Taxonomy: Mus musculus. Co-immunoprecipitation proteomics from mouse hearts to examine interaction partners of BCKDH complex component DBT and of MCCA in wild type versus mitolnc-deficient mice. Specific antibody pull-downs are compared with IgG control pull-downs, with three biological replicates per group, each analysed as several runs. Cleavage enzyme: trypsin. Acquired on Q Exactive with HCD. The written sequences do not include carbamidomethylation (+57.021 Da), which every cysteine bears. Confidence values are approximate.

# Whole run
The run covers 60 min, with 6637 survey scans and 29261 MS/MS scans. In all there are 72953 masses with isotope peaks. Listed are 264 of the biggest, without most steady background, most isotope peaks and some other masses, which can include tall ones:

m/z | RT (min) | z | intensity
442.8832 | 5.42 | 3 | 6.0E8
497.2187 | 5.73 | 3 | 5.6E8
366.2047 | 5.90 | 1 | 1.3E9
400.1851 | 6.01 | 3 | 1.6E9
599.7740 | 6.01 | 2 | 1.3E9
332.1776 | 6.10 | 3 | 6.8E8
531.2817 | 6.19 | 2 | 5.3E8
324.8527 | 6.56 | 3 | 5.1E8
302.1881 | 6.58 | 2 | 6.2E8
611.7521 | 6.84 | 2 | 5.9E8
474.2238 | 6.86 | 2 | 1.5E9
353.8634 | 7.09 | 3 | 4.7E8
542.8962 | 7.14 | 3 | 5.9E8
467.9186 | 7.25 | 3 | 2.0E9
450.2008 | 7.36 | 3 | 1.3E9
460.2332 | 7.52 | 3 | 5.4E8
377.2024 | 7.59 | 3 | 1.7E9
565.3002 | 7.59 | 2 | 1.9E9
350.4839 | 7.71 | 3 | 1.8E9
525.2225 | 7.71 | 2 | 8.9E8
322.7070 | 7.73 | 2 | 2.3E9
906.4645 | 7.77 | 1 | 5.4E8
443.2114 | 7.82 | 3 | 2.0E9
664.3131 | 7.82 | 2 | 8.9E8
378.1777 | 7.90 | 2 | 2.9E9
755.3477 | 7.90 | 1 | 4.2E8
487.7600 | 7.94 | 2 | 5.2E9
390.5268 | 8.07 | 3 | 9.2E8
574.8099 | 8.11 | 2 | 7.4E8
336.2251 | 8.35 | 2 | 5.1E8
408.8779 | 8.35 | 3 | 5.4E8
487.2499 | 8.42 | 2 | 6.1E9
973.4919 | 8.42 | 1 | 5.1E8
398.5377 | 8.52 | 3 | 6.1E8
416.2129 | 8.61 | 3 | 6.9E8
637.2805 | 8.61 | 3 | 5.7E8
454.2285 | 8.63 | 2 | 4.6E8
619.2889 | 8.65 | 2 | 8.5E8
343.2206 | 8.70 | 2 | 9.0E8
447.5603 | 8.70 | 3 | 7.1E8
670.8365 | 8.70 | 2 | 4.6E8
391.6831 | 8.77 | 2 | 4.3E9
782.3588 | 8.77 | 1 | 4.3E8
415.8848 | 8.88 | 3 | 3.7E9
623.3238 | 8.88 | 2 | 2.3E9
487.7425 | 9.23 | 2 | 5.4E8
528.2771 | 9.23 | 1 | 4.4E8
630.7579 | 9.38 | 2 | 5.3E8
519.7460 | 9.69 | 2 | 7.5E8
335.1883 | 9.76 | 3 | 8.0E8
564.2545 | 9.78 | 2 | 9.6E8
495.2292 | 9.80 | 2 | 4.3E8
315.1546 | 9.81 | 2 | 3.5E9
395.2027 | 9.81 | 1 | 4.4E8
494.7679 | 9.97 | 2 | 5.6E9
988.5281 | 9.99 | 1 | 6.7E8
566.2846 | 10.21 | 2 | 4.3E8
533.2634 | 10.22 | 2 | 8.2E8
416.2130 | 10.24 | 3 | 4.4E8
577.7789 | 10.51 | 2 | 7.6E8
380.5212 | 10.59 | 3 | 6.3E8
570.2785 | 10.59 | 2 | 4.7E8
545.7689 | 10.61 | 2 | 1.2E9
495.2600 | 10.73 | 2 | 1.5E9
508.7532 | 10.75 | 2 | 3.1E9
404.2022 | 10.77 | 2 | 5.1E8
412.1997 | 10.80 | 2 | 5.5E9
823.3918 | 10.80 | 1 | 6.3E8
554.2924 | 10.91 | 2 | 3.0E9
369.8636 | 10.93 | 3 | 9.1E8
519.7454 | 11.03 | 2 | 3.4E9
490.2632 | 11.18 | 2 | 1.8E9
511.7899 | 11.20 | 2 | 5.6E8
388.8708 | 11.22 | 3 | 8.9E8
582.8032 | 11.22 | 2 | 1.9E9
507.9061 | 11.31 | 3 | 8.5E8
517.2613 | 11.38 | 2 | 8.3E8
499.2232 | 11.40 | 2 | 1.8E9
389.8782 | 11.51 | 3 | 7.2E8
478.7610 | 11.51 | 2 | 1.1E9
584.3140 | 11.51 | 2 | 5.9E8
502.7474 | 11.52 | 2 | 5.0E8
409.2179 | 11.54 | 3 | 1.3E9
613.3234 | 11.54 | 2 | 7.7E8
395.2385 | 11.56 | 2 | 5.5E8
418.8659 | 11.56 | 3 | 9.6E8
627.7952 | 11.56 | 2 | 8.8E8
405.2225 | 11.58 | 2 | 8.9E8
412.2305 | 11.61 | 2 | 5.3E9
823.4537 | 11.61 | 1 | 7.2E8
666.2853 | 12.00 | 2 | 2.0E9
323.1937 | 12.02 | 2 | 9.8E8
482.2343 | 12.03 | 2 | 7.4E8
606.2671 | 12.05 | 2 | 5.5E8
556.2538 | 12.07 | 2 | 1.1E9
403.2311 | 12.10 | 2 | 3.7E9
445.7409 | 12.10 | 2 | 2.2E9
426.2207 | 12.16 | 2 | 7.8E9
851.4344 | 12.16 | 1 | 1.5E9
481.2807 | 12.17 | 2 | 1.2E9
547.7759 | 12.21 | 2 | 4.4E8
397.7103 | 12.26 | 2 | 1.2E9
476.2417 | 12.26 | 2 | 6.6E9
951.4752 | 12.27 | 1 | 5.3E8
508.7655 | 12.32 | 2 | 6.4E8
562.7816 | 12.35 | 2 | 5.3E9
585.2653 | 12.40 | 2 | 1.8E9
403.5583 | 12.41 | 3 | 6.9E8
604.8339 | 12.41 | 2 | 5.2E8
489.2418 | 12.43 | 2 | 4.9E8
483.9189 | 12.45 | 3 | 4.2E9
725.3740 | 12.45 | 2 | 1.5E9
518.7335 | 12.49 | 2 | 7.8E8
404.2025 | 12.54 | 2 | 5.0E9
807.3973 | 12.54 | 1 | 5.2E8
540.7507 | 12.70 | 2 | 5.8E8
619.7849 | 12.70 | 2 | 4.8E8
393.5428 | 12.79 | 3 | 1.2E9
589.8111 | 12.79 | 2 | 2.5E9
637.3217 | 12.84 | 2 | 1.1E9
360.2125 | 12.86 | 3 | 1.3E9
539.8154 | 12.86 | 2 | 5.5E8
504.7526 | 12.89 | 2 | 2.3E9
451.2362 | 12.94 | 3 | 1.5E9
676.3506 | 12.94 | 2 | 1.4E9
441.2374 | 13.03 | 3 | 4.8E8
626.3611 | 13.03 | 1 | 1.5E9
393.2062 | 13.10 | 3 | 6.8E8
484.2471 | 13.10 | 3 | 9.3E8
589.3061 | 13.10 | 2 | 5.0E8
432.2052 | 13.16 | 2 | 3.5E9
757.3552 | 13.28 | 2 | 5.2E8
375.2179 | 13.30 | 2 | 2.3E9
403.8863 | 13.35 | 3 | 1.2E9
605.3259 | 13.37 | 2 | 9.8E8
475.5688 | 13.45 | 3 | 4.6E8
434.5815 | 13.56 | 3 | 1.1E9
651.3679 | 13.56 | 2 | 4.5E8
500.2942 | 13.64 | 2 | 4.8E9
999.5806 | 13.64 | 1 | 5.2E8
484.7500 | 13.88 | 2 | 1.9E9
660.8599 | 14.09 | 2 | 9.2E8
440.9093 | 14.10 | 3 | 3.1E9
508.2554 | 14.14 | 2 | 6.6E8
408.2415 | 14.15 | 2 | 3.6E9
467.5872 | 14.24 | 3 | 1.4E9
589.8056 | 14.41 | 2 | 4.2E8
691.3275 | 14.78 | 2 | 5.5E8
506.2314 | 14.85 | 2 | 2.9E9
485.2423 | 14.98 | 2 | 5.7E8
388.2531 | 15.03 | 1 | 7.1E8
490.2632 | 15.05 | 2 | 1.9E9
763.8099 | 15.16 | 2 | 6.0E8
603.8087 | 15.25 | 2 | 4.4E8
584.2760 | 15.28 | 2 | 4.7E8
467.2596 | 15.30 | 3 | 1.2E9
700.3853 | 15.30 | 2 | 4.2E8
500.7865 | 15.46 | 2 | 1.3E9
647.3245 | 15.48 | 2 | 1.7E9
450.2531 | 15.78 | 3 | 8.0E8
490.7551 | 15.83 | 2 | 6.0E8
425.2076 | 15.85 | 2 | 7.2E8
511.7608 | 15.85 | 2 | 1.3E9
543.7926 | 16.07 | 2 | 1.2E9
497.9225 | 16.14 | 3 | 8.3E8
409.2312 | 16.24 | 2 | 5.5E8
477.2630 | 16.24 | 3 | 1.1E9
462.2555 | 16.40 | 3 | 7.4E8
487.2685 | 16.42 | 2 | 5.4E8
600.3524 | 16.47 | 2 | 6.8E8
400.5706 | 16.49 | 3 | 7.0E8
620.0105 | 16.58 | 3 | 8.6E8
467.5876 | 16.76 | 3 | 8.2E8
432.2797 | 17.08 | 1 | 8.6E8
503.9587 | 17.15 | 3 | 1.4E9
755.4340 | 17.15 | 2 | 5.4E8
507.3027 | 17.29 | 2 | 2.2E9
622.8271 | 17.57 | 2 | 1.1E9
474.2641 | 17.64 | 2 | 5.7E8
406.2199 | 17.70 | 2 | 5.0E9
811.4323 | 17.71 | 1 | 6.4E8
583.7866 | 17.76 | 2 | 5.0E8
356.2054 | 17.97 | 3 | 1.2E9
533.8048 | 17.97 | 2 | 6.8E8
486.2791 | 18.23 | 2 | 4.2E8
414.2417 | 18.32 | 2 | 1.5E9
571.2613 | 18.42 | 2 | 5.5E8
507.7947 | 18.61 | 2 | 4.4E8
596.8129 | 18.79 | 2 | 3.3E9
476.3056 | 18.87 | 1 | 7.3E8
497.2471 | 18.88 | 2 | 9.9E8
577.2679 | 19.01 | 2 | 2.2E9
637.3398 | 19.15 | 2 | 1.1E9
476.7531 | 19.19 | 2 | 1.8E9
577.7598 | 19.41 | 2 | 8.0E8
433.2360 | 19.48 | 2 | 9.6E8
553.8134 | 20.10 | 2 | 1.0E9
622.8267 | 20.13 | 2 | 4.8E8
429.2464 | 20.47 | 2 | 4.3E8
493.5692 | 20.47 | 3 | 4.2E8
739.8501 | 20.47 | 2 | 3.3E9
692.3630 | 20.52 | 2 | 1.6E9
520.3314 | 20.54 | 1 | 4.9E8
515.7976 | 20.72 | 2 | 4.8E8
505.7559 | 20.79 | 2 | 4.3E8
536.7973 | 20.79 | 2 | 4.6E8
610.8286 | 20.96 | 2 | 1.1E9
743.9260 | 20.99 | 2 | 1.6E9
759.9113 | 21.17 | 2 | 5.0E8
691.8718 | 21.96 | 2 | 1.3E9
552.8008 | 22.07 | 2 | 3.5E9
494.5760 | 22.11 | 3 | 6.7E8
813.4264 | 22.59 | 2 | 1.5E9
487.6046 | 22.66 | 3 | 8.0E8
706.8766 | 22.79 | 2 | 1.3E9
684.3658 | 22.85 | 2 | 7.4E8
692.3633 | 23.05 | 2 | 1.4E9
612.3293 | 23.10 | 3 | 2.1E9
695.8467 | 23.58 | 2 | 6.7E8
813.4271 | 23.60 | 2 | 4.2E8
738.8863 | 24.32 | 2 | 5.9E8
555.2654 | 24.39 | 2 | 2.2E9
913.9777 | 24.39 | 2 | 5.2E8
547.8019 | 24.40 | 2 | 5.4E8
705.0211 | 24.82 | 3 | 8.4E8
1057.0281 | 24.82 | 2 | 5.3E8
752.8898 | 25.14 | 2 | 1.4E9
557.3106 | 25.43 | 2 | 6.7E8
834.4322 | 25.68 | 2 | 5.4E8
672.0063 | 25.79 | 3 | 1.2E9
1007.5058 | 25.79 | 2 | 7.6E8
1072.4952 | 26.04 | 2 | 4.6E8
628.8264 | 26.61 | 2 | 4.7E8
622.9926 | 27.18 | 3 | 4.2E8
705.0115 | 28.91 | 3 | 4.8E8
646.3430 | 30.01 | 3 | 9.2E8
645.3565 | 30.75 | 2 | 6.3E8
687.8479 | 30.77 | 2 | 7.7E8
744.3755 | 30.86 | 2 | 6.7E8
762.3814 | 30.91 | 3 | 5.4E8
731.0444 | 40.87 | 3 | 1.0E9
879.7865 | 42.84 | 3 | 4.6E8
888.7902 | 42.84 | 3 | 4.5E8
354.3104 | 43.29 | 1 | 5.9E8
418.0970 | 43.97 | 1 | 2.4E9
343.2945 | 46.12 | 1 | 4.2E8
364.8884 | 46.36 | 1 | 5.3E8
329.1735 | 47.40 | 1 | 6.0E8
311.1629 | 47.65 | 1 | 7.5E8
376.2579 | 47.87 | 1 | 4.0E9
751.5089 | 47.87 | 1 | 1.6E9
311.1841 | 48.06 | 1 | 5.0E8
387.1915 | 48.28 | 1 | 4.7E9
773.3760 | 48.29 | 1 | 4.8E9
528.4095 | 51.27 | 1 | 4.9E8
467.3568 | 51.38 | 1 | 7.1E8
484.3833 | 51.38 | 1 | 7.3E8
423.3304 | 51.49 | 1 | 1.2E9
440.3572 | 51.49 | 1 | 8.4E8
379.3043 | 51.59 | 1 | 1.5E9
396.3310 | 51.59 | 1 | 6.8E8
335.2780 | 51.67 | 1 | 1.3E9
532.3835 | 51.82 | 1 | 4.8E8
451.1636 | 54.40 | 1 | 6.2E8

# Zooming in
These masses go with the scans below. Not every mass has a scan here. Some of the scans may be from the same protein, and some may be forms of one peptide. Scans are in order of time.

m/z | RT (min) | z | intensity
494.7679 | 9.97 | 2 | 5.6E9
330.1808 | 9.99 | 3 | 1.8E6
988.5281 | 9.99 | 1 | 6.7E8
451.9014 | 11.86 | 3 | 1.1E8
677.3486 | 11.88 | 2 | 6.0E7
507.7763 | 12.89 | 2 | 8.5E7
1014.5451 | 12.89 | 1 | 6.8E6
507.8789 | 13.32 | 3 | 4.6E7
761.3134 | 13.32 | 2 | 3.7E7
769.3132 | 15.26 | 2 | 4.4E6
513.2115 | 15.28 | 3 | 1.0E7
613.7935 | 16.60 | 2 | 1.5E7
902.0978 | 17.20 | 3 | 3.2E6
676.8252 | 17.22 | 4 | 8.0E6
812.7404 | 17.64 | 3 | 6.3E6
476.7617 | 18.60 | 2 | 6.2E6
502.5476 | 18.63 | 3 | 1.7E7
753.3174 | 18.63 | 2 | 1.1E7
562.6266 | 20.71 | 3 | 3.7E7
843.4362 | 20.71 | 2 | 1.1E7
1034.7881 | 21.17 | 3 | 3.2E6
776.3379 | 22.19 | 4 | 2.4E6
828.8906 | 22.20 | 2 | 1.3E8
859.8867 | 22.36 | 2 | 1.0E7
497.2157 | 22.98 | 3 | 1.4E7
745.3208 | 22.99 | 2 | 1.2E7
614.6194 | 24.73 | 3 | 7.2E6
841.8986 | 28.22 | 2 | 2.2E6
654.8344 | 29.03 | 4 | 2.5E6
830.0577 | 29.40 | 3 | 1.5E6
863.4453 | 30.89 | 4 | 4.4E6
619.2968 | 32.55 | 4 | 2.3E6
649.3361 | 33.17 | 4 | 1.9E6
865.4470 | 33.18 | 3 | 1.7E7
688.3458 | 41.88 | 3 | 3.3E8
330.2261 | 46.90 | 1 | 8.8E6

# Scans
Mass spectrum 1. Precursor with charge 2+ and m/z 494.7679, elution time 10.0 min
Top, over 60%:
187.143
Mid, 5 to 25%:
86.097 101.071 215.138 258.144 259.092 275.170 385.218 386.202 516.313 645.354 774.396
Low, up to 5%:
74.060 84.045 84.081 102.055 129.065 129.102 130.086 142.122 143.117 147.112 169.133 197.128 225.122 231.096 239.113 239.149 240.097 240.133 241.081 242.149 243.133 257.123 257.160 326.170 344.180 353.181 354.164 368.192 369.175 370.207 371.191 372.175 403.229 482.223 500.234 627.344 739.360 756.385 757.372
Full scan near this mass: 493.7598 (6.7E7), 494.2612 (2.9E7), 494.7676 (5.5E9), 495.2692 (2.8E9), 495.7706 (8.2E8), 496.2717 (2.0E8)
Best hit: TIEELQQK (high)
Assignments: a1 74.060 | imm E-H2O 84.045 | imm K-NH3 84.081 | imm L/I 86.097 | imm Q 101.071 | imm E 102.055 | y1-H2O 129.102 | y1-NH3 130.086 | y1 147.112 | a2 187.143 | b2-H2O 197.128 | b2 215.138 | int IE-H2O 225.122 | int EE-CO 231.096 | int EE-H2O 241.081 | int LQ 242.149 | int IE 243.133 | int QQ 257.123 | y2-H2O 257.160 | y2-NH3 258.144 | int EE 259.092 | y2 275.170 | b3-H2O 326.170 | b3 344.180 | int ELQ-H2O 353.181 | int IEE-H2O 354.164 | int LQQ 370.207 | int ELQ 371.191 | int IEE 372.175 | y3-H2O 385.218 | y3-NH3 386.202 | y3 403.229 | int EELQ 500.234 | y4 516.313 | y5-H2O 627.344 | y5 645.354 | y6-H2O 756.385 | y6-NH3 757.372 | y6 774.396

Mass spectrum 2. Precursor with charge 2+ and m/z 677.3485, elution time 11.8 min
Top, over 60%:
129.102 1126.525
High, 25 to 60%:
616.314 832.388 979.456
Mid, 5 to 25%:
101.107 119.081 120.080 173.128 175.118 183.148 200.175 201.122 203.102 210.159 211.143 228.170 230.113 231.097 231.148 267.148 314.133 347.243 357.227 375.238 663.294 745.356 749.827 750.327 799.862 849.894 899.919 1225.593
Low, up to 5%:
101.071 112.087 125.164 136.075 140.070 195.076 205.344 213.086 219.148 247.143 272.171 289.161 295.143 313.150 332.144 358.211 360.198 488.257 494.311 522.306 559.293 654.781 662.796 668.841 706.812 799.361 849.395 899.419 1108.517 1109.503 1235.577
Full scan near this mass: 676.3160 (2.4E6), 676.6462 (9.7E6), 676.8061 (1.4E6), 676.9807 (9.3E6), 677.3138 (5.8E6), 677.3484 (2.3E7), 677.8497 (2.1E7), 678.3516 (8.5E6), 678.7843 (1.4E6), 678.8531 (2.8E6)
Best hit: KVFFSEGAQANR (high)
Assignments: imm Q 101.071 | a1 101.107 | imm R-NH3 112.087 | imm F 120.080 | y1 175.118 | a2 200.175 | b2-H2O 210.159 | b2-NH3 211.143 | int VF-CO 219.148 | b2 228.170 | int VF 247.143 | int FF-CO 267.148 | y2 289.161 | int FF 295.143 | a3 347.243 | b3-H2O 357.227 | b3-NH3 358.211 | y3 360.198 | b3 375.238 | y4 488.257 | a4 494.311 | b4 522.306 | y5 559.293 | y6 616.314 | y7 745.356 | y8 832.388 | y9 979.456 | y10-H2O 1108.517 | y10-NH3 1109.503 | y10 1126.525 | y11 1225.593

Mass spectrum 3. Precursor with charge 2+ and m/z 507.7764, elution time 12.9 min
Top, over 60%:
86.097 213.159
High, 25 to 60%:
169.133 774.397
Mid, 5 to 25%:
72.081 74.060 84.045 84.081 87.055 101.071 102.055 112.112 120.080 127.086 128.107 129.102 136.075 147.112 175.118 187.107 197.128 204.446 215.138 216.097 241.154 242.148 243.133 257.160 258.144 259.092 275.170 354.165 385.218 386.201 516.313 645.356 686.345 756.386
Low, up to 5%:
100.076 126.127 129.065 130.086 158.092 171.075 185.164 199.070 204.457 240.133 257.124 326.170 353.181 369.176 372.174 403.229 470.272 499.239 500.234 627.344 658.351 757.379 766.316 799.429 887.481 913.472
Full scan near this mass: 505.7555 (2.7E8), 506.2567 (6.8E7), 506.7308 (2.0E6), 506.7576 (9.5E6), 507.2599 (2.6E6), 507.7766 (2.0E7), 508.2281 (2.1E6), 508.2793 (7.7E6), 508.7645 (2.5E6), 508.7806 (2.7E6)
Against scan 1, the neutral mass is about 26.02 Da heavier. The peaks in common include that scan's y1, y2, y3, y4, y5 and y6. Moved by the same mass: scan 1's b2 to 241.154.
Best hit: (+26.02)-TIEELQQK (fairly high)
Assignments: imm T 74.060 | imm E-H2O 84.045 | imm K-NH3 84.081 | imm L/I 86.097 | a1 100.076 | imm Q 101.071 | imm E 102.055 | y1-H2O 129.102 | y1-NH3 130.086 | y1 147.112 | a2 213.159 | int IE-CO 215.138 | b2 241.154 | int LQ 242.148 | int IE 243.133 | int QQ 257.124 | y2-H2O 257.160 | y2-NH3 258.144 | int EE 259.092 | y2 275.170 | int IEE-H2O 354.165 | int IEE 372.174 | y3-H2O 385.218 | y3-NH3 386.201 | y3 403.229 | b4 499.239 | int EELQ 500.234 | y4 516.313 | y5-H2O 627.344 | y5 645.356 | y6-H2O 756.386 | y6 774.397 | y7 887.481

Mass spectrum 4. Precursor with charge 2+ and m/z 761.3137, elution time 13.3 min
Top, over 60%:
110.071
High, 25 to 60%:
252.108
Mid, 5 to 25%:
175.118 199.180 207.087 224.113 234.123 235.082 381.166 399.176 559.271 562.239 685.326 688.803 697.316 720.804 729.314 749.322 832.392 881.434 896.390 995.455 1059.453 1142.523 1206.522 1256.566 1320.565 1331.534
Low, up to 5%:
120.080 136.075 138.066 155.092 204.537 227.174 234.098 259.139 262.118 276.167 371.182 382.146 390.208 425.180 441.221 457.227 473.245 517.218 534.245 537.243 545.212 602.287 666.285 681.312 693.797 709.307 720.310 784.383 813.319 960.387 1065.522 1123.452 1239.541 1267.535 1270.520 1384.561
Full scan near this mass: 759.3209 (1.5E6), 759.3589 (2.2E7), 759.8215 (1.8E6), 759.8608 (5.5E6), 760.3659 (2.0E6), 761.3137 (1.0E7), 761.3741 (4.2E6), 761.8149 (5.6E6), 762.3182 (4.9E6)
Best hit: HNFYFM(+15.99)EM(+15.99)NTR (high)
Assignments: imm H 110.071 | imm F 120.080 | imm Y 136.075 | y1 175.118 | a2 224.113 | b2-H2O 234.098 | int NF-CO 234.123 | b2-NH3 235.082 | b2 252.108 | y2-NH3 259.139 | int NF 262.118 | y2 276.167 | a3 371.182 | b3-H2O 381.166 | b3-NH3 382.146 | y3 390.208 | b3 399.176 | int NFY 425.180 | y4-CH4SO 473.245 | a4 534.245 | y4 537.243 | b4-NH3 545.212 | b4 562.239 | y5-CH4SO 602.287 | y5 666.285 | a5 681.312 | b5 709.307 | prec-CH4SO++ 729.314 | y6-CH4SO 749.322 | y6 813.319 | y7-CH4SO 896.390 | y7 960.387 | y8-CH4SO 1059.453 | y8 1123.452 | y9-CH4SO 1206.522 | y9 1270.520 | y10-CH4SO 1320.565 | y10 1384.561

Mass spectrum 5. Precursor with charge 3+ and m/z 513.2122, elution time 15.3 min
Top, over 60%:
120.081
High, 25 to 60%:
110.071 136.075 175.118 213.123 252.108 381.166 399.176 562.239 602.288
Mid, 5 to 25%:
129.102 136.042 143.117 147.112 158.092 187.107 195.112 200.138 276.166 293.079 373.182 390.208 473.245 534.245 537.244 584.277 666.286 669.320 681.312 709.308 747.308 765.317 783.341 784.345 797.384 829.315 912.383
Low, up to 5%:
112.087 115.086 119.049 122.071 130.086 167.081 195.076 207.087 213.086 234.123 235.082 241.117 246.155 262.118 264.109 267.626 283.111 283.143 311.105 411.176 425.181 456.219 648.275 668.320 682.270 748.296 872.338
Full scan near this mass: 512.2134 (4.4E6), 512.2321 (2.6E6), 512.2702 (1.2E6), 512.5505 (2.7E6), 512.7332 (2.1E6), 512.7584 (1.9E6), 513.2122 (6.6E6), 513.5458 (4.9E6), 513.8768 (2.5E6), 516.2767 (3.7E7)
Relative to scan 4, this peptide measures about 16.00 Da heavier. Recurring here: that scan's b3, b4, b5, y1, y2, y3, y4 and y5. Moved by the same mass: that scan's y6 to 829.315.
Best hit: HNFYFM(+31.99)EM(+15.99)NTR (fairly high)
Assignments: imm H 110.071 | imm R-NH3 112.087 | imm F 120.081 | imm Y 136.075 | y1-NH3 158.092 | y1 175.118 | int NF-CO 234.123 | b2-NH3 235.082 | b2 252.108 | int NF 262.118 | y2 276.166 | int FM(+31.99)-CO 283.111 | int M(+31.99)E 293.079 | int FM(+31.99) 311.105 | y3-NH3 373.182 | b3-H2O 381.166 | y3 390.208 | b3 399.176 | int NFY 425.181 | y4-CH4SO 473.245 | a4 534.245 | y4 537.244 | b4 562.239 | y5-CH4SO 602.288 | y5-H2O 648.275 | y5 666.286 | a5 681.312 | b5 709.308 | y6-CH4SO 765.317 | y6 829.315 | b6 872.338 | y7-CH4SO 912.383

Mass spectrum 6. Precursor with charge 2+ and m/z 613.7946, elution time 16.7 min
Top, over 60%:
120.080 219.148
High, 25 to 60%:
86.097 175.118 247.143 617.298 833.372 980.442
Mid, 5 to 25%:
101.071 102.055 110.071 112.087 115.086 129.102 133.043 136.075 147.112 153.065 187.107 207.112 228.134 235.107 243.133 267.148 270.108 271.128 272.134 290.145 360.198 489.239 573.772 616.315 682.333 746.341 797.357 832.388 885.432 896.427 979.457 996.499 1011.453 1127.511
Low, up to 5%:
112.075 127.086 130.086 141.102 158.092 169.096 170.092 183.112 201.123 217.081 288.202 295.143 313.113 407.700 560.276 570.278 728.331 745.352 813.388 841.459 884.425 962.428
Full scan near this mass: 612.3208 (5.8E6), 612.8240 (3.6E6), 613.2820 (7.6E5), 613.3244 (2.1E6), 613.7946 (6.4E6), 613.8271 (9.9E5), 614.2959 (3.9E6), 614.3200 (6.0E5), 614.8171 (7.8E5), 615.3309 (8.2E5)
Best hit: VFFSEGAQ(+0.98)ANR (low); VFFSEGAQAN(+0.98)R (low)
The site of the modification is ambiguous.
Assignments for the leading candidate: imm E 102.055 | imm R-NH3 112.087 | imm F 120.080 | y1-NH3 158.092 | y1 175.118 | int FS-CO 207.112 | int SE 217.081 | a2 219.148 | int FS 235.107 | b2 247.143 | int FF-CO 267.148 | y2-NH3 272.134 | int FF 295.143 | y3 360.198 | y4 489.239 | y5 560.276 | y6 617.298 | y7-H2O 728.331 | y7 746.341 | y8 833.372 | y9-H2O 962.428 | y9 980.442 | y10 1127.511

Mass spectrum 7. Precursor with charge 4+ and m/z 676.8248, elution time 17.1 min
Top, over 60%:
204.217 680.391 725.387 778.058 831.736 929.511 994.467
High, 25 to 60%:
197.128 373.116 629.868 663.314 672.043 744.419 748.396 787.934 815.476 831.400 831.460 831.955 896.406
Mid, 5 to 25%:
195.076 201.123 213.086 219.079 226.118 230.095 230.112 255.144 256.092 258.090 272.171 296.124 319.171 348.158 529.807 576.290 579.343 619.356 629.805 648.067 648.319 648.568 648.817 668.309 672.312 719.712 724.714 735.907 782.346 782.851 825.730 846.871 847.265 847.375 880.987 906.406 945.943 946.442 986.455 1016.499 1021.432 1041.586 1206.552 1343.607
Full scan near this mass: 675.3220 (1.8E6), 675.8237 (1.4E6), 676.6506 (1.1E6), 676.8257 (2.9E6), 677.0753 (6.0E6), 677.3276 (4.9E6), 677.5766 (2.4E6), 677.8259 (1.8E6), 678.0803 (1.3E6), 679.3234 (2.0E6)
Best hit: SIM(+15.99)AAAGVPVVEGYHGKDQSDQCLR (high)
Assignments: b2 201.123 | b3 348.158 | y4 576.290 | y17+++ 663.314 | y11++ 672.312 | y13++ 782.346 | y13++ isotope 782.851 | y14++ 846.871 | y14++ isotope 847.375 | y15++ 896.406 | y7 906.406 | y16++ 945.943 | y16++ isotope 946.442 | y17++ 994.467 | y8 1021.432 | y10 1206.552 | y11 1343.607

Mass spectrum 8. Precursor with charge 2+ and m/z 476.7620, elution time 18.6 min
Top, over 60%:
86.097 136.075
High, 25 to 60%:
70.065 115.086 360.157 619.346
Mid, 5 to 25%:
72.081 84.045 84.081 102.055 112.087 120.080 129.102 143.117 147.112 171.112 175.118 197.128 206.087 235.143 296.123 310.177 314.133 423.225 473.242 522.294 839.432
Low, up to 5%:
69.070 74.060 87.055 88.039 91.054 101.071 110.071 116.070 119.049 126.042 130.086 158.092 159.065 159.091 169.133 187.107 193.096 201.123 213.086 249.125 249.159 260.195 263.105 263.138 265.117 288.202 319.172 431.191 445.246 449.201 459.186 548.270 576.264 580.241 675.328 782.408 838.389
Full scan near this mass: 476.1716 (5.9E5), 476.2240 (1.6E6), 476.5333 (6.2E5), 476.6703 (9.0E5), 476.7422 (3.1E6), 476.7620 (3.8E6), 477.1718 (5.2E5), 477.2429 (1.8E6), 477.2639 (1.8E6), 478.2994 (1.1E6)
Best hit: IGYPVM(+31.99)IK (fairly high)
Assignments: imm P 70.065 | imm V 72.081 | imm K-NH3 84.081 | imm L/I 86.097 | y1-H2O 129.102 | y1-NH3 130.086 | imm Y 136.075 | a2 143.117 | y1 147.112 | int PV-CO 169.133 | b2 171.112 | int PV 197.128 | y2 260.195 | int VM(+31.99) 263.105 | y5++ 310.177 | int PVM(+31.99) 360.157 | y3 423.225 | int PVM(+31.99)I 473.242 | y4 522.294 | y5 619.346 | y6 782.408 | y7 839.432

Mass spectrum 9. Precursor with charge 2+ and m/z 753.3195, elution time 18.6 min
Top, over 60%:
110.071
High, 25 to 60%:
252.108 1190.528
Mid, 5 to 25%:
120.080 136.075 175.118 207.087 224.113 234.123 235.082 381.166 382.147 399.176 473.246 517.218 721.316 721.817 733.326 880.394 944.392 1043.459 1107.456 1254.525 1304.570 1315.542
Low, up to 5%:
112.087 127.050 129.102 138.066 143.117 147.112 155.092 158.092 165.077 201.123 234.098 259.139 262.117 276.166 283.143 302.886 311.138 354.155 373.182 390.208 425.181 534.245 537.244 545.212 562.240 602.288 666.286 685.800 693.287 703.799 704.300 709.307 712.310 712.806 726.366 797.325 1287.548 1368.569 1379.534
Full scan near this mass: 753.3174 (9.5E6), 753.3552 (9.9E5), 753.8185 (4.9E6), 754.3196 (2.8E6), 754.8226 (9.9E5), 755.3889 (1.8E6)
Compared with scan 4, this peptide measures about 15.99 Da lighter. Recurring here: scan 4's b3, b4, b5, y1, y2, y3, y4 and y5. Shifted by that mass: scan 4's y6 to 797.325, y7 to 944.392, y8 to 1107.456, y9 to 1254.525, y10 to 1368.569.
Best hit: HNFYFMEM(+15.99)NTR (high)
Assignments: imm H 110.071 | imm R-NH3 112.087 | imm F 120.080 | imm Y 136.075 | y1-NH3 158.092 | y1 175.118 | a2 224.113 | b2-H2O 234.098 | int NF-CO 234.123 | b2-NH3 235.082 | b2 252.108 | y2-NH3 259.139 | int NF 262.117 | y2 276.166 | int FY-CO 283.143 | int FY 311.138 | y3-NH3 373.182 | b3-H2O 381.166 | b3-NH3 382.147 | y3 390.208 | b3 399.176 | int NFY 425.181 | y4-CH4SO 473.246 | a4 534.245 | y4 537.244 | b4-NH3 545.212 | b4 562.240 | y5-CH4SO 602.288 | y5 666.286 | b5 709.307 | prec-CH4SO++ 721.316 | prec-CH4SO++ isotope 721.817 | y6-CH4SO 733.326 | y6 797.325 | y7-CH4SO 880.394 | y7 944.392 | y8-CH4SO 1043.459 | y8 1107.456 | y9-CH4SO 1190.528 | y9 1254.525 | y10-CH4SO 1304.570 | y10 1368.569

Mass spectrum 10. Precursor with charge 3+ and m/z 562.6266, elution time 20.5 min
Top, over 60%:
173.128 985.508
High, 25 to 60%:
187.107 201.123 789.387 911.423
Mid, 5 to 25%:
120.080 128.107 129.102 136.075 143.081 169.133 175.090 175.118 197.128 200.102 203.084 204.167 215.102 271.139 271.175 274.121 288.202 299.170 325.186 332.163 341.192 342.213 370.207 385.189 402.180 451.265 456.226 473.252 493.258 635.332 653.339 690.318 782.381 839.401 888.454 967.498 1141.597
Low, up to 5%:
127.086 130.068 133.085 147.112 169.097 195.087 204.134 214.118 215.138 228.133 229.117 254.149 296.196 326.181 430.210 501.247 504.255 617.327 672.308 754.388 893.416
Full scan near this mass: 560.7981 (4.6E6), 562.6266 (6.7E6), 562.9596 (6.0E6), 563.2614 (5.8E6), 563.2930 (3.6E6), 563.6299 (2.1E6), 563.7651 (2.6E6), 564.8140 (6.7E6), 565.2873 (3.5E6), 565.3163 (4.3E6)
Best hit: SIMAAAGVPVVEGYHGK (high)
Assignments: y1-H2O 129.102 | imm Y 136.075 | int AA 143.081 | y1 147.112 | int VP-CO 169.133 | a2 173.128 | int MA-CO 175.090 | y2-NH3 187.107 | int HG 195.087 | int VP 197.128 | int AAG 200.102 | b2 201.123 | int MA 203.084 | y2 204.134 | int AAA 214.118 | int AGV 228.133 | int VE 229.117 | int GVP 254.149 | int AAAG 271.139 | int MAA 274.121 | int VPV 296.196 | int AAGV 299.170 | int AGVP 325.186 | b3 332.163 | y3 341.192 | b4-H2O 385.189 | b5-H2O 456.226 | y9++ 493.258 | y4 504.255 | y6-H2O 672.308 | y6 690.318 | y7 789.387 | y8 888.454 | y9-H2O 967.498 | y9 985.508 | y11 1141.597

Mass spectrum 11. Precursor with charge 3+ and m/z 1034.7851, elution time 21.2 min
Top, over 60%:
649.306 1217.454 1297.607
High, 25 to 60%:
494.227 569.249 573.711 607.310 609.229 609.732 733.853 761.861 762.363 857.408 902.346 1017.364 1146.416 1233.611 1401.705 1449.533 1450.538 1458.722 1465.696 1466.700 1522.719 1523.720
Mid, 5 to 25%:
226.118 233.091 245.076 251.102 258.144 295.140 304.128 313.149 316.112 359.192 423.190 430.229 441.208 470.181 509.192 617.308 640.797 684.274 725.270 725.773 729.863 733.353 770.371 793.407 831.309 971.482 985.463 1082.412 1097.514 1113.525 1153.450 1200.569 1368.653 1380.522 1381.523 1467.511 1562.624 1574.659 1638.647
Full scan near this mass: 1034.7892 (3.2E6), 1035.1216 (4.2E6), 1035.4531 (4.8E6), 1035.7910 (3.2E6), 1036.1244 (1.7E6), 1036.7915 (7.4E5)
Best hit: NSMHVDM(+15.99)ADEAYSIGPAPSQQSYLAM(+15.99)EK (high)
Assignments: int GPA 226.118 | int YS-H2O 233.091 | int DE 245.076 | int YS 251.102 | y2-H2O 258.144 | int PSQ-H2O 295.140 | int PSQ 313.149 | int ADE 316.112 | y3-CH4SO 359.192 | y3 423.190 | y4-CH4SO 430.229 | int PSQQ 441.208 | b4 470.181 | y4 494.227 | b9++ 509.192 | b5 569.249 | b10++ 573.711 | y5 607.310 | b11++ 609.229 | b11++ isotope 609.732 | y11-CH4SO++ 617.308 | y11-NH3++ 640.797 | y11++ 649.306 | b6 684.274 | b13-H2O++ 725.270 | b13-H2O++ isotope 725.773 | y14-CH4SO++ 729.863 | y13++ 733.353 | y13++ isotope 733.853 | y14++ 761.861 | y14++ isotope 762.363 | y6 770.371 | y7-CH4SO 793.407 | b7 831.309 | y7 857.408 | b8 902.346 | y8 985.463 | b10-CH4SO 1082.412 | y9 1113.525 | b10 1146.416 | b11-CH4SO 1153.450 | b11 1217.454 | y11-CH4SO 1233.611 | y11 1297.607 | y12 1368.653 | b12 1380.522 | b12 isotope 1381.523 | y13-CH4SO 1401.705 | b13-H2O 1449.533 | b13-H2O isotope 1450.538 | y14-CH4SO 1458.722 | y13 1465.696 | y13 isotope 1466.700 | y14 1522.719 | y14 isotope 1523.720 | b14-H2O 1562.624

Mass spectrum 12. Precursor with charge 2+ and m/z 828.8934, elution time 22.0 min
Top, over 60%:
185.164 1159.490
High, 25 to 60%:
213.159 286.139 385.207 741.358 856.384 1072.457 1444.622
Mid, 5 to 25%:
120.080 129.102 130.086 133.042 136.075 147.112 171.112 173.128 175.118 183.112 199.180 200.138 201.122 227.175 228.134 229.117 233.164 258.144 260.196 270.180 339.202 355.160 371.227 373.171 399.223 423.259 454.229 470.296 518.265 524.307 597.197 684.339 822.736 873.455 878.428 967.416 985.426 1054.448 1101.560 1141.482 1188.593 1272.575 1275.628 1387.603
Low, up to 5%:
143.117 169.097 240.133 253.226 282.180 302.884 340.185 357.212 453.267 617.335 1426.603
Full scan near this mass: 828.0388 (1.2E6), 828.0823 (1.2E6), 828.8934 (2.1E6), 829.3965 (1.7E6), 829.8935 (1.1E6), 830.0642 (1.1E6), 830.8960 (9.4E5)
Best hit: VLGDLSSEDGCTYLK (high)
Assignments: y1-H2O 129.102 | y1-NH3 130.086 | imm C(cam) 133.042 | imm Y 136.075 | int LG-CO 143.117 | y1 147.112 | int LG 171.112 | int LS-CO 173.128 | int LS-H2O 183.112 | a2 185.164 | int LS 201.122 | b2 213.159 | int DL 229.117 | y2 260.196 | b3 270.180 | int LGD 286.139 | a4 357.212 | int GDLS 373.171 | b4 385.207 | int LGDL 399.223 | y3 423.259 | y4 524.307 | y5 684.339 | y6 741.358 | y7 856.384 | y8-H2O 967.416 | y8 985.426 | y9-H2O 1054.448 | y9 1072.457 | y10-H2O 1141.482 | y10 1159.490 | y11 1272.575 | y12 1387.603 | y13-H2O 1426.603 | y13 1444.622

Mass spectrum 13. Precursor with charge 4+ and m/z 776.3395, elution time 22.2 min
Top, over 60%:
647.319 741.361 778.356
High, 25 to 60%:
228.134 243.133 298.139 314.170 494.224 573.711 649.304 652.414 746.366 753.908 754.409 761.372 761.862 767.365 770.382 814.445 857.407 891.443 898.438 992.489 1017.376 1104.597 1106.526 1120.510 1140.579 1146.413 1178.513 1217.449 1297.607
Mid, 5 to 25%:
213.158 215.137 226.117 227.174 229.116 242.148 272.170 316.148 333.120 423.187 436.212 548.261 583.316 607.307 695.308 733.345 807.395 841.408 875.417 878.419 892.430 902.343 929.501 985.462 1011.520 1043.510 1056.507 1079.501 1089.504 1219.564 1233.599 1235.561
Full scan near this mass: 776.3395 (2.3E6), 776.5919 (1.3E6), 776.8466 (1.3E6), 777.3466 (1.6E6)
Same neutral mass as scan 11, in a different charge state. Recurring here: that scan's y5, y6, y7, y8, y11, y11++, y13++ and y14++.
Best hit: NSMHVDM(+15.99)ADEAYSIGPAPSQQSYLAM(+15.99)EK (medium); NSM(+15.99)HVDMADEAYSIGPAPSQQSYLAM(+15.99)EK (very low)
The site of the modification is ambiguous.
Assignments for the leading candidate: int GPA 226.117 | b3 333.120 | y3 423.187 | y4 494.224 | y9-H2O++ 548.261 | b10++ 573.711 | y5 607.307 | y11++ 649.304 | y13++ 733.345 | y14++ 761.862 | y6 770.382 | y7 857.407 | b8 902.343 | y8 985.462 | b9 1017.376 | b10 1146.413 | b11 1217.449 | y11-CH4SO 1233.599 | y11 1297.607

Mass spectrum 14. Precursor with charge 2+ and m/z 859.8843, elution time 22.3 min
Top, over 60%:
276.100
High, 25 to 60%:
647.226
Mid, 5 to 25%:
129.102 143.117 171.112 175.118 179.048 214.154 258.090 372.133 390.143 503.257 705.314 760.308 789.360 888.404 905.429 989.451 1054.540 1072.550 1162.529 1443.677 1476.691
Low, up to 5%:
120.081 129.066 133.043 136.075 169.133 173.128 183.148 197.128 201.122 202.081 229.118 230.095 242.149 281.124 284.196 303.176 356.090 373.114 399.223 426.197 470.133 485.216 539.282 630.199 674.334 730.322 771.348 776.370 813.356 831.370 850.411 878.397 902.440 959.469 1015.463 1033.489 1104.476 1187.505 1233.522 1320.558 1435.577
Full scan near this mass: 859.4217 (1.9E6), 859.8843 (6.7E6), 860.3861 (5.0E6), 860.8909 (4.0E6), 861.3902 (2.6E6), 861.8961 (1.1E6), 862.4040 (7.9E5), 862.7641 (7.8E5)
Best hit: GLLESEDSKLPCNPC (high)
Assignments: imm C(cam) 133.043 | a2 143.117 | b2 171.112 | y1 179.048 | y2-H2O 258.090 | y2 276.100 | b3 284.196 | y3-H2O 372.133 | y3-NH3 373.114 | y3 390.143 | int LPCN 485.216 | y5-NH3 630.199 | y5 647.226 | y6 760.308 | b8-H2O 813.356 | b8 831.370 | y7 888.404 | b9 959.469 | b10-H2O 1054.540 | b10 1072.550 | y12 1435.577 | b13 1443.677

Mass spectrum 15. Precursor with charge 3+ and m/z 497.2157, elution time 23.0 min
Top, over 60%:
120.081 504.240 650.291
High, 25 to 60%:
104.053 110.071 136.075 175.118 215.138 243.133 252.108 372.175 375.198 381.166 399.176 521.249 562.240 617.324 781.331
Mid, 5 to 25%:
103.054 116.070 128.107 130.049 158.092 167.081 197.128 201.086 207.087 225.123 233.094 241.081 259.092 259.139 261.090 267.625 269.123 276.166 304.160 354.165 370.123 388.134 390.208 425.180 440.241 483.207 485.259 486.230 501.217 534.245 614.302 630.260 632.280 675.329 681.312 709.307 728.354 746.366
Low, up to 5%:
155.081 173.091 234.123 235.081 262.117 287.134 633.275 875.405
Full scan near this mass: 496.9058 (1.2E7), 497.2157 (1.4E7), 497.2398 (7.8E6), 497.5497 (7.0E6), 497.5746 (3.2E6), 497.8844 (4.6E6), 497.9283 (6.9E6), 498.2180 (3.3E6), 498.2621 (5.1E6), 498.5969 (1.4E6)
Relative to scan 9, the neutral mass is about 16.00 Da lighter. The peaks in common include scan 9's b2, b3, b4, b5, y1, y2 and y3. Moved by the same mass: that scan's y4 to 521.249, y5 to 650.291, y6 to 781.331.
Best hit: HNFYFMEMNTR (high)
Assignments: imm M 104.053 | imm H 110.071 | imm F 120.081 | imm Y 136.075 | y1-NH3 158.092 | y1 175.118 | int ME-CO 233.094 | int NF-CO 234.123 | b2-NH3 235.081 | b2 252.108 | y2-NH3 259.139 | int ME 261.090 | int NF 262.117 | y2 276.166 | b3-H2O 381.166 | y3 390.208 | b3 399.176 | int NFY 425.180 | y4 521.249 | a4 534.245 | b4 562.240 | y5-H2O 632.280 | y5 650.291 | a5 681.312 | b5 709.307 | y6 781.331
Another precursor seems to contribute: IEELEEEIEAER/3 at m/z 496.91, with b2 243.133 | y2 304.160 | b3 372.175 | y3 375.198 | b4 485.259 | y4 504.240 | b5 614.302 | y5 617.324 | y6 746.366 | y7 875.405

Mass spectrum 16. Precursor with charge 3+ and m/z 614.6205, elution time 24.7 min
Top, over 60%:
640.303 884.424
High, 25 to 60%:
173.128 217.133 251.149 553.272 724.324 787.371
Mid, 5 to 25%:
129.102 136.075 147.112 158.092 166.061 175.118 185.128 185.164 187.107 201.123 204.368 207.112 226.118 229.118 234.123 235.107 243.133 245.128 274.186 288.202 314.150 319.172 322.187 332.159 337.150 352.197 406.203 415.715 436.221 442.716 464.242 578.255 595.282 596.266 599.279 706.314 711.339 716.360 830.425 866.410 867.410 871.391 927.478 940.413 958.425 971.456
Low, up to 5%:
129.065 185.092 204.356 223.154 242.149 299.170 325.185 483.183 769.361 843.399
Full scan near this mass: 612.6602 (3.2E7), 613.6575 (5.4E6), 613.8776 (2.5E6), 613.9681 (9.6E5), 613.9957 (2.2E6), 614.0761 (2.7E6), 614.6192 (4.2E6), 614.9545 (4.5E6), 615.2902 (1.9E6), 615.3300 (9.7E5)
Best hit: LHTQ(+0.98)DQFSPFSFSSGR (low); LHTQDQ(+0.98)FSPFSFSSGR (low)
The site of the modification is ambiguous.
Assignments for the leading candidate: y1-NH3 158.092 | y1 175.118 | int SP 185.092 | int FS-CO 207.112 | int PF-CO 217.133 | a2 223.154 | int FS 235.107 | int PF 245.128 | b2 251.149 | int FSP-H2O 314.150 | y3 319.172 | int FSP 332.159 | b3 352.197 | y4 406.203 | y8++ 442.716 | int HTQ(+0.98)D 483.183 | y5 553.272 | b5-H2O 578.255 | b5 596.266 | y6 640.303 | b6-H2O 706.314 | b6 724.324 | y7-H2O 769.361 | y7 787.371 | a7 843.399 | y8-H2O 866.410 | y8-H2O isotope 867.410 | b7 871.391 | y8 884.424 | b8-H2O 940.413 | b8 958.425 | y9 971.456

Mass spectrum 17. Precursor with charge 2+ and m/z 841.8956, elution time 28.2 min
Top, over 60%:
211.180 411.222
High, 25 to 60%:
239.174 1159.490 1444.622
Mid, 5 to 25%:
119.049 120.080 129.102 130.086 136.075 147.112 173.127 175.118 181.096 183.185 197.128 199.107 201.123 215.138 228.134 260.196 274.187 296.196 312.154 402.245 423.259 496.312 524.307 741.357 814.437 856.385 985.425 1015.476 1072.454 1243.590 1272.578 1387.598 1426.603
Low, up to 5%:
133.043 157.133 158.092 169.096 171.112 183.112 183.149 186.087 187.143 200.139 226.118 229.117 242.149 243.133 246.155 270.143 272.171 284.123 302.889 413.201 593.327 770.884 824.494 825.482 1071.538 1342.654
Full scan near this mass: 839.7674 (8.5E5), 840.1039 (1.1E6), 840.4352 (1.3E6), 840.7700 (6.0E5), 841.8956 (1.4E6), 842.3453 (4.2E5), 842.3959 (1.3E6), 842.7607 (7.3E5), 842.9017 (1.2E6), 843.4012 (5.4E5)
Against scan 12, the neutral mass is about 26.00 Da heavier. Recurring here: scan 12's y3, y6, y7, y8, y9, y11, y12 and y13. Moved by the same mass: that scan's b4 to 411.222.
Best hit: (+26.02)-VLGDLSSEDGCTYLK (medium)
Assignments: y1-H2O 129.102 | y1-NH3 130.086 | imm C(cam) 133.043 | imm Y 136.075 | y1 147.112 | int LG 171.112 | int LS-CO 173.127 | int LS-H2O 183.112 | int LS 201.123 | a2 211.180 | int DL 229.117 | b2 239.174 | y2 260.196 | b3 296.196 | b4 411.222 | y3 423.259 | a5 496.312 | b5 524.307 | b6-H2O 593.327 | y6 741.357 | y7 856.385 | y8 985.425 | y9 1072.454 | b11 1159.490 | y11 1272.578 | y12 1387.598 | y13-H2O 1426.603 | y13 1444.622

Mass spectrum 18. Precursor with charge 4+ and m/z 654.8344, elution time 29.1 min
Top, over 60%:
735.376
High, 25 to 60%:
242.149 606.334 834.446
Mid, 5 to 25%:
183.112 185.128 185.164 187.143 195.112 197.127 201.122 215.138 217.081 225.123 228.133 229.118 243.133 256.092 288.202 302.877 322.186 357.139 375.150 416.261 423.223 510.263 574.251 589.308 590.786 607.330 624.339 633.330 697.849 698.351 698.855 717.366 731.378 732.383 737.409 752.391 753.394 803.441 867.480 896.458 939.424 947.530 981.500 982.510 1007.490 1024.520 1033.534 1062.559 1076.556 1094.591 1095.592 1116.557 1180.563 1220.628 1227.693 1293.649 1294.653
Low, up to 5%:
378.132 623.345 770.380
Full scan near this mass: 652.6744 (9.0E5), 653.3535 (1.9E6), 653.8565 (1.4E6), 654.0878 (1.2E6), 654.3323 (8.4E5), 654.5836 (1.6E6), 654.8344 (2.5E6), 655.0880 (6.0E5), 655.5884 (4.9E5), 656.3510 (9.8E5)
Best hit: LQVEHPVTEMITGTDLVEWQLR plus a sodium ion in place of a proton (+21.982 Da), site not determined (low)
Assignments: b2-NH3 225.123 | b2 242.149 | y2 288.202 | y3 416.261 | b5-H2O 589.308 | b5 607.330 | b7 803.441 | b9 1033.534

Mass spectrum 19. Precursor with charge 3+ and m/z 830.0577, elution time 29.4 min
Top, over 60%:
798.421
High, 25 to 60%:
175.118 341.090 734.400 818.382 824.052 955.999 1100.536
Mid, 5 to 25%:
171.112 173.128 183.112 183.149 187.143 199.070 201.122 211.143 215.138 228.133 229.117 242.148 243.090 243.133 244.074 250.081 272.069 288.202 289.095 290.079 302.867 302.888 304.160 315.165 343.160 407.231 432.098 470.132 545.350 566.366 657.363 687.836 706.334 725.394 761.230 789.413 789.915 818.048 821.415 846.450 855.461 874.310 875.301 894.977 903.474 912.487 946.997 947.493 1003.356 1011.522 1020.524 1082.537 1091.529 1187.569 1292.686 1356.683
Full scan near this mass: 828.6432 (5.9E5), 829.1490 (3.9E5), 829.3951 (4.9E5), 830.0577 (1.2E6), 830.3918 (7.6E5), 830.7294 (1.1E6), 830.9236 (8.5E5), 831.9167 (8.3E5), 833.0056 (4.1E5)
Best hit: QCCESNLEP(+15.99)LFSGYIETLRR (very low)
Assignments: y1 175.118 | int TL-CO 187.143 | int TL 215.138 | int NL 228.133 | int LE 243.133 | b2-NH3 272.069 | b2 289.095 | int CE 290.079 | int SNL 315.165 | b3-NH3 432.098 | y4 545.350 | y5-NH3 657.363 | y12-H2O++ 725.394 | y12++ 734.400 | b6-H2O 761.230 | y13-H2O++ 789.915 | prec-H2O+++ 824.052 | y14-H2O++ 846.450 | y14++ 855.461 | b7-H2O 874.310 | b7-NH3 875.301 | y15-H2O++ 903.474 | y15++ 912.487 | y16-H2O++ 946.997 | y16-NH3++ 947.493 | y16++ 955.999 | b8-H2O 1003.356 | y17-H2O++ 1011.522 | y17++ 1020.524 | y18-H2O++ 1091.529 | y18++ 1100.536

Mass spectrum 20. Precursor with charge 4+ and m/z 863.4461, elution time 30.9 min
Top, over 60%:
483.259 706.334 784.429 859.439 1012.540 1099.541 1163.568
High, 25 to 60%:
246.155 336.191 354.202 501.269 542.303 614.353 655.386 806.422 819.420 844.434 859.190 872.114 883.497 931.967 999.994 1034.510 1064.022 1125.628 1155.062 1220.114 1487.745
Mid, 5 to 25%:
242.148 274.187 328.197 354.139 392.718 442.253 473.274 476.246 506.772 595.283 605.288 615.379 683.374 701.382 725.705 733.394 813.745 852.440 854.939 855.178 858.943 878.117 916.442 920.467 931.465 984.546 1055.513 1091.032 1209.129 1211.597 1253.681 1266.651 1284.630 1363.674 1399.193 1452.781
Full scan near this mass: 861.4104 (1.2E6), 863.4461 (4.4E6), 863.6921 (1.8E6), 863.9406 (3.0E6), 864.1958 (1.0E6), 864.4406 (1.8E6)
Best hit: RTVNALEVELQAQHNLRDSLENTLTETEAR (high)
Assignments: int LQ 242.148 | y2 246.155 | b6++ 328.197 | b7++ 392.718 | b8++ 442.253 | y4 476.246 | b9++ 506.772 | b5 542.303 | y5 605.288 | b6 655.386 | y6 706.334 | b19+++ 725.705 | b7 784.429 | b21+++ 806.422 | y21+++ 813.745 | y7 819.420 | b22+++ 844.434 | b15++ 852.440 | prec-H2O++++ 858.943 | prec-NH3++++ 859.190 | prec-NH3++++ isotope 859.439 | b23+++ 878.117 | b8 883.497 | y8 920.467 | y16++ 931.465 | y16++ isotope 931.967 | a9 984.546 | y17++ 999.994 | b9 1012.540 | y9 1034.510 | y18-NH3++ 1055.513 | y18++ 1064.022 | y19-NH3++ 1091.032 | y19++ 1099.541 | b10 1125.628 | y20-NH3++ 1155.062 | b21++ 1209.129 | y21-NH3++ 1211.597 | y21++ 1220.114 | b11 1253.681 | y22++ 1284.630 | y12 1363.674 | b13 1452.781

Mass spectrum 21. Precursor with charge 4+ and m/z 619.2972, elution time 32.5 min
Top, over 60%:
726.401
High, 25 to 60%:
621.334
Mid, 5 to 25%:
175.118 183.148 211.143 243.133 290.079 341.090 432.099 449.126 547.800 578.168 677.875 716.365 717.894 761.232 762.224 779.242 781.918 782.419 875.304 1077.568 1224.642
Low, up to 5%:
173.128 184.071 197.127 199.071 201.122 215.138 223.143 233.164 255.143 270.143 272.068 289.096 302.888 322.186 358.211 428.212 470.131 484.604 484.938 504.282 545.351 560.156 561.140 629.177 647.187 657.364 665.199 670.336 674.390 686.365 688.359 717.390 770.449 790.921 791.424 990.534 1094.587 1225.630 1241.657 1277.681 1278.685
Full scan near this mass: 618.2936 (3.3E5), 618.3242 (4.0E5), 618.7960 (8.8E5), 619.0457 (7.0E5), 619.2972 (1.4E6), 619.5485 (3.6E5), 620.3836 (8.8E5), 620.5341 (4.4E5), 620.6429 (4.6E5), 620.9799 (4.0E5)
Best hit: QCCESNLEPLFSGYIETLRR isolated at M+2 (high)
Assignments: y1 175.118 | int PL-CO 183.148 | int TL-H2O 197.127 | int PL 211.143 | int TL 215.138 | int LE 243.133 | b2-NH3 272.068 | b2 289.096 | int CE 290.079 | int PLF 358.211 | b3-NH3 432.099 | b3 449.126 | y12+++ 484.604 | y12+++ isotope 484.938 | y8++ 504.282 | y4 545.351 | y9++ 547.800 | b4-H2O 560.156 | b4-NH3 561.140 | b4 578.168 | y10++ 621.334 | b5-H2O 647.187 | y5-NH3 657.364 | b5 665.199 | y5 674.390 | y11++ 677.875 | y12-H2O++ 717.390 | y12-NH3++ 717.894 | y12++ 726.401 | b6-H2O 761.232 | y6-NH3 770.449 | b6 779.242 | y13-H2O++ 781.918 | y13-H2O++ isotope 782.419 | y13++ 790.921 | y13++ isotope 791.424 | b7-NH3 875.304 | y8-NH3 990.534 | y9-NH3 1077.568 | y9 1094.587 | y10-NH3 1224.642 | y10 1241.657

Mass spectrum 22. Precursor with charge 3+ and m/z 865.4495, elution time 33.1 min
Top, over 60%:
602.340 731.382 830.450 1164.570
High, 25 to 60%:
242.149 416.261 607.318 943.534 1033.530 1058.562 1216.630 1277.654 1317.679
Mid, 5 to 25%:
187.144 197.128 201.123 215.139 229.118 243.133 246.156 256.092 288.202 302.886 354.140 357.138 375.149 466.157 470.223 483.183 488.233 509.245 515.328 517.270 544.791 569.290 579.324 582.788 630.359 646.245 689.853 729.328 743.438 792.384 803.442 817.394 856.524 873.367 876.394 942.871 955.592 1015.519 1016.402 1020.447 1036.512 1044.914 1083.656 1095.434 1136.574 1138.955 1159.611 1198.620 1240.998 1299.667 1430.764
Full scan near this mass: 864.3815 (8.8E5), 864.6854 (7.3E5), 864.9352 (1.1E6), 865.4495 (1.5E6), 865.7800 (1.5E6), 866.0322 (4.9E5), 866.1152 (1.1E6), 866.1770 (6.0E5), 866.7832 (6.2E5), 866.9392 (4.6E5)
Best hit: LQVEHPVTEMITGTDLVEWQLR (high)
Assignments: int IT-CO 187.144 | int PV 197.128 | int VT 201.123 | int IT 215.139 | int VE 229.118 | b2 242.149 | y2 288.202 | int TGTD 375.149 | y3 416.261 | b9++ 517.270 | a5 579.324 | b10++ 582.788 | y4 602.340 | b5 607.318 | b12++ 689.853 | y5 731.382 | b7 803.442 | b15-H2O++ 817.394 | y6 830.450 | y7 943.534 | b9-H2O 1015.519 | b9 1033.530 | y8 1058.562 | a10 1136.574 | y9 1159.611 | b10 1164.570 | y10-H2O 1198.620 | y10 1216.630 | b11 1277.654 | y11-H2O 1299.667 | y11 1317.679 | y12 1430.764

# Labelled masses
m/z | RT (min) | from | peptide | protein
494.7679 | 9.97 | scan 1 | TIEELQQK | -
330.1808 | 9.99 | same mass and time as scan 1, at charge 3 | TIEELQQK | -
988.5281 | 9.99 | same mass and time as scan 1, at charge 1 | TIEELQQK | -
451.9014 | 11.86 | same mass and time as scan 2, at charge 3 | KVFFSEGAQANR | Mccc1
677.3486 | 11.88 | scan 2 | KVFFSEGAQANR | Mccc1
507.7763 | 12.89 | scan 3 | (+26.02)-TIEELQQK | -
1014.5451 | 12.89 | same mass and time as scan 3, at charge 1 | (+26.02)-TIEELQQK | -
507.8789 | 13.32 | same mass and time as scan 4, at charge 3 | HNFYFM(+15.99)EM(+15.99)NTR | Mccc1
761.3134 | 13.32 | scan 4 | HNFYFM(+15.99)EM(+15.99)NTR | Mccc1
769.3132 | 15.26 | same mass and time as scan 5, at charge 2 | HNFYFM(+31.99)EM(+15.99)NTR | Mccc1
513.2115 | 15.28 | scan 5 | HNFYFM(+31.99)EM(+15.99)NTR | Mccc1
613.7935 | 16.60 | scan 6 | VFFSEGAQ(+0.98)ANR (site uncertain) | Mccc1
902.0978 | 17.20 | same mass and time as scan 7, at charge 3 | SIM(+15.99)AAAGVPVVEGYHGKDQSDQCLR | Mccc1
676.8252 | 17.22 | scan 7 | SIM(+15.99)AAAGVPVVEGYHGKDQSDQCLR | Mccc1
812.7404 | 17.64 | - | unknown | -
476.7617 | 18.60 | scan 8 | IGYPVM(+31.99)IK | Mccc1 (or a close relative)
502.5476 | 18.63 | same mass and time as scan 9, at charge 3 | HNFYFMEM(+15.99)NTR | Mccc1
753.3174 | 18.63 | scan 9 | HNFYFMEM(+15.99)NTR | Mccc1
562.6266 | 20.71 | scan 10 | SIMAAAGVPVVEGYHGK | Mccc1
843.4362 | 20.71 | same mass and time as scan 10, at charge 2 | SIMAAAGVPVVEGYHGK | Mccc1
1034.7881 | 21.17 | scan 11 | NSMHVDM(+15.99)ADEAYSIGPAPSQQSYLAM(+15.99)EK | Mccc1
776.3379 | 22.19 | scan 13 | NSMHVDM(+15.99)ADEAYSIGPAPSQQSYLAM(+15.99)EK (site uncertain) | Mccc1
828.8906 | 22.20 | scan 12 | VLGDLSSEDGCTYLK | Mccc1
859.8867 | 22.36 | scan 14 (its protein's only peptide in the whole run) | GLLESEDSKLPCNPC | Krt35 (or a close relative), a contaminant (rests on one peptide)
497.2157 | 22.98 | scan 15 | HNFYFMEMNTR | Mccc1
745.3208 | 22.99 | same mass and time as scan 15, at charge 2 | HNFYFMEMNTR | Mccc1
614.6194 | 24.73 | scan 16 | LHTQ(+0.98)DQFSPFSFSSGR (site uncertain) | Mccc1
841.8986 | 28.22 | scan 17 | (+26.02)-VLGDLSSEDGCTYLK (uncertain) | Mccc1, if the peptide is right
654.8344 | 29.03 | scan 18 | LQVEHPVTEMITGTDLVEWQLR and a sodium ion in place of a proton (+21.982 Da), position not fixed by the fragments (only a guess) | Mccc1, if the peptide is right
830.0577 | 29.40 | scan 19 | QCCESNLEP(+15.99)LFSGYIETLRR (only a guess) | -
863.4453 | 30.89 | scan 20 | RTVNALEVELQAQHNLRDSLENTLTETEAR | -
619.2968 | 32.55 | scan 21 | QCCESNLEPLFSGYIETLRR isolated at M+2 | -
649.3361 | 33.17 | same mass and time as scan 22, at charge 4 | LQVEHPVTEMITGTDLVEWQLR | Mccc1
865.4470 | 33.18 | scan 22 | LQVEHPVTEMITGTDLVEWQLR | Mccc1
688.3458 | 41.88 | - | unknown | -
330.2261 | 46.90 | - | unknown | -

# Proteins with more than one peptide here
- Scans 2, 4, 5, 6, 7, 8, 9, 10, 11, 12, 13, 15, 16 and 22: 10 peptides of Methylcrotonoyl-CoA carboxylase subunit alpha, mitochondrial (Mccc1, Q99MR8). These scans cover residues 81-108, 164-188, 194-201, 325-357, 524-539, 581-595 and 692-703 of its 717 residues. 1 of the peptides could also come from a close relative. Scans 17 and 18 may belong here too.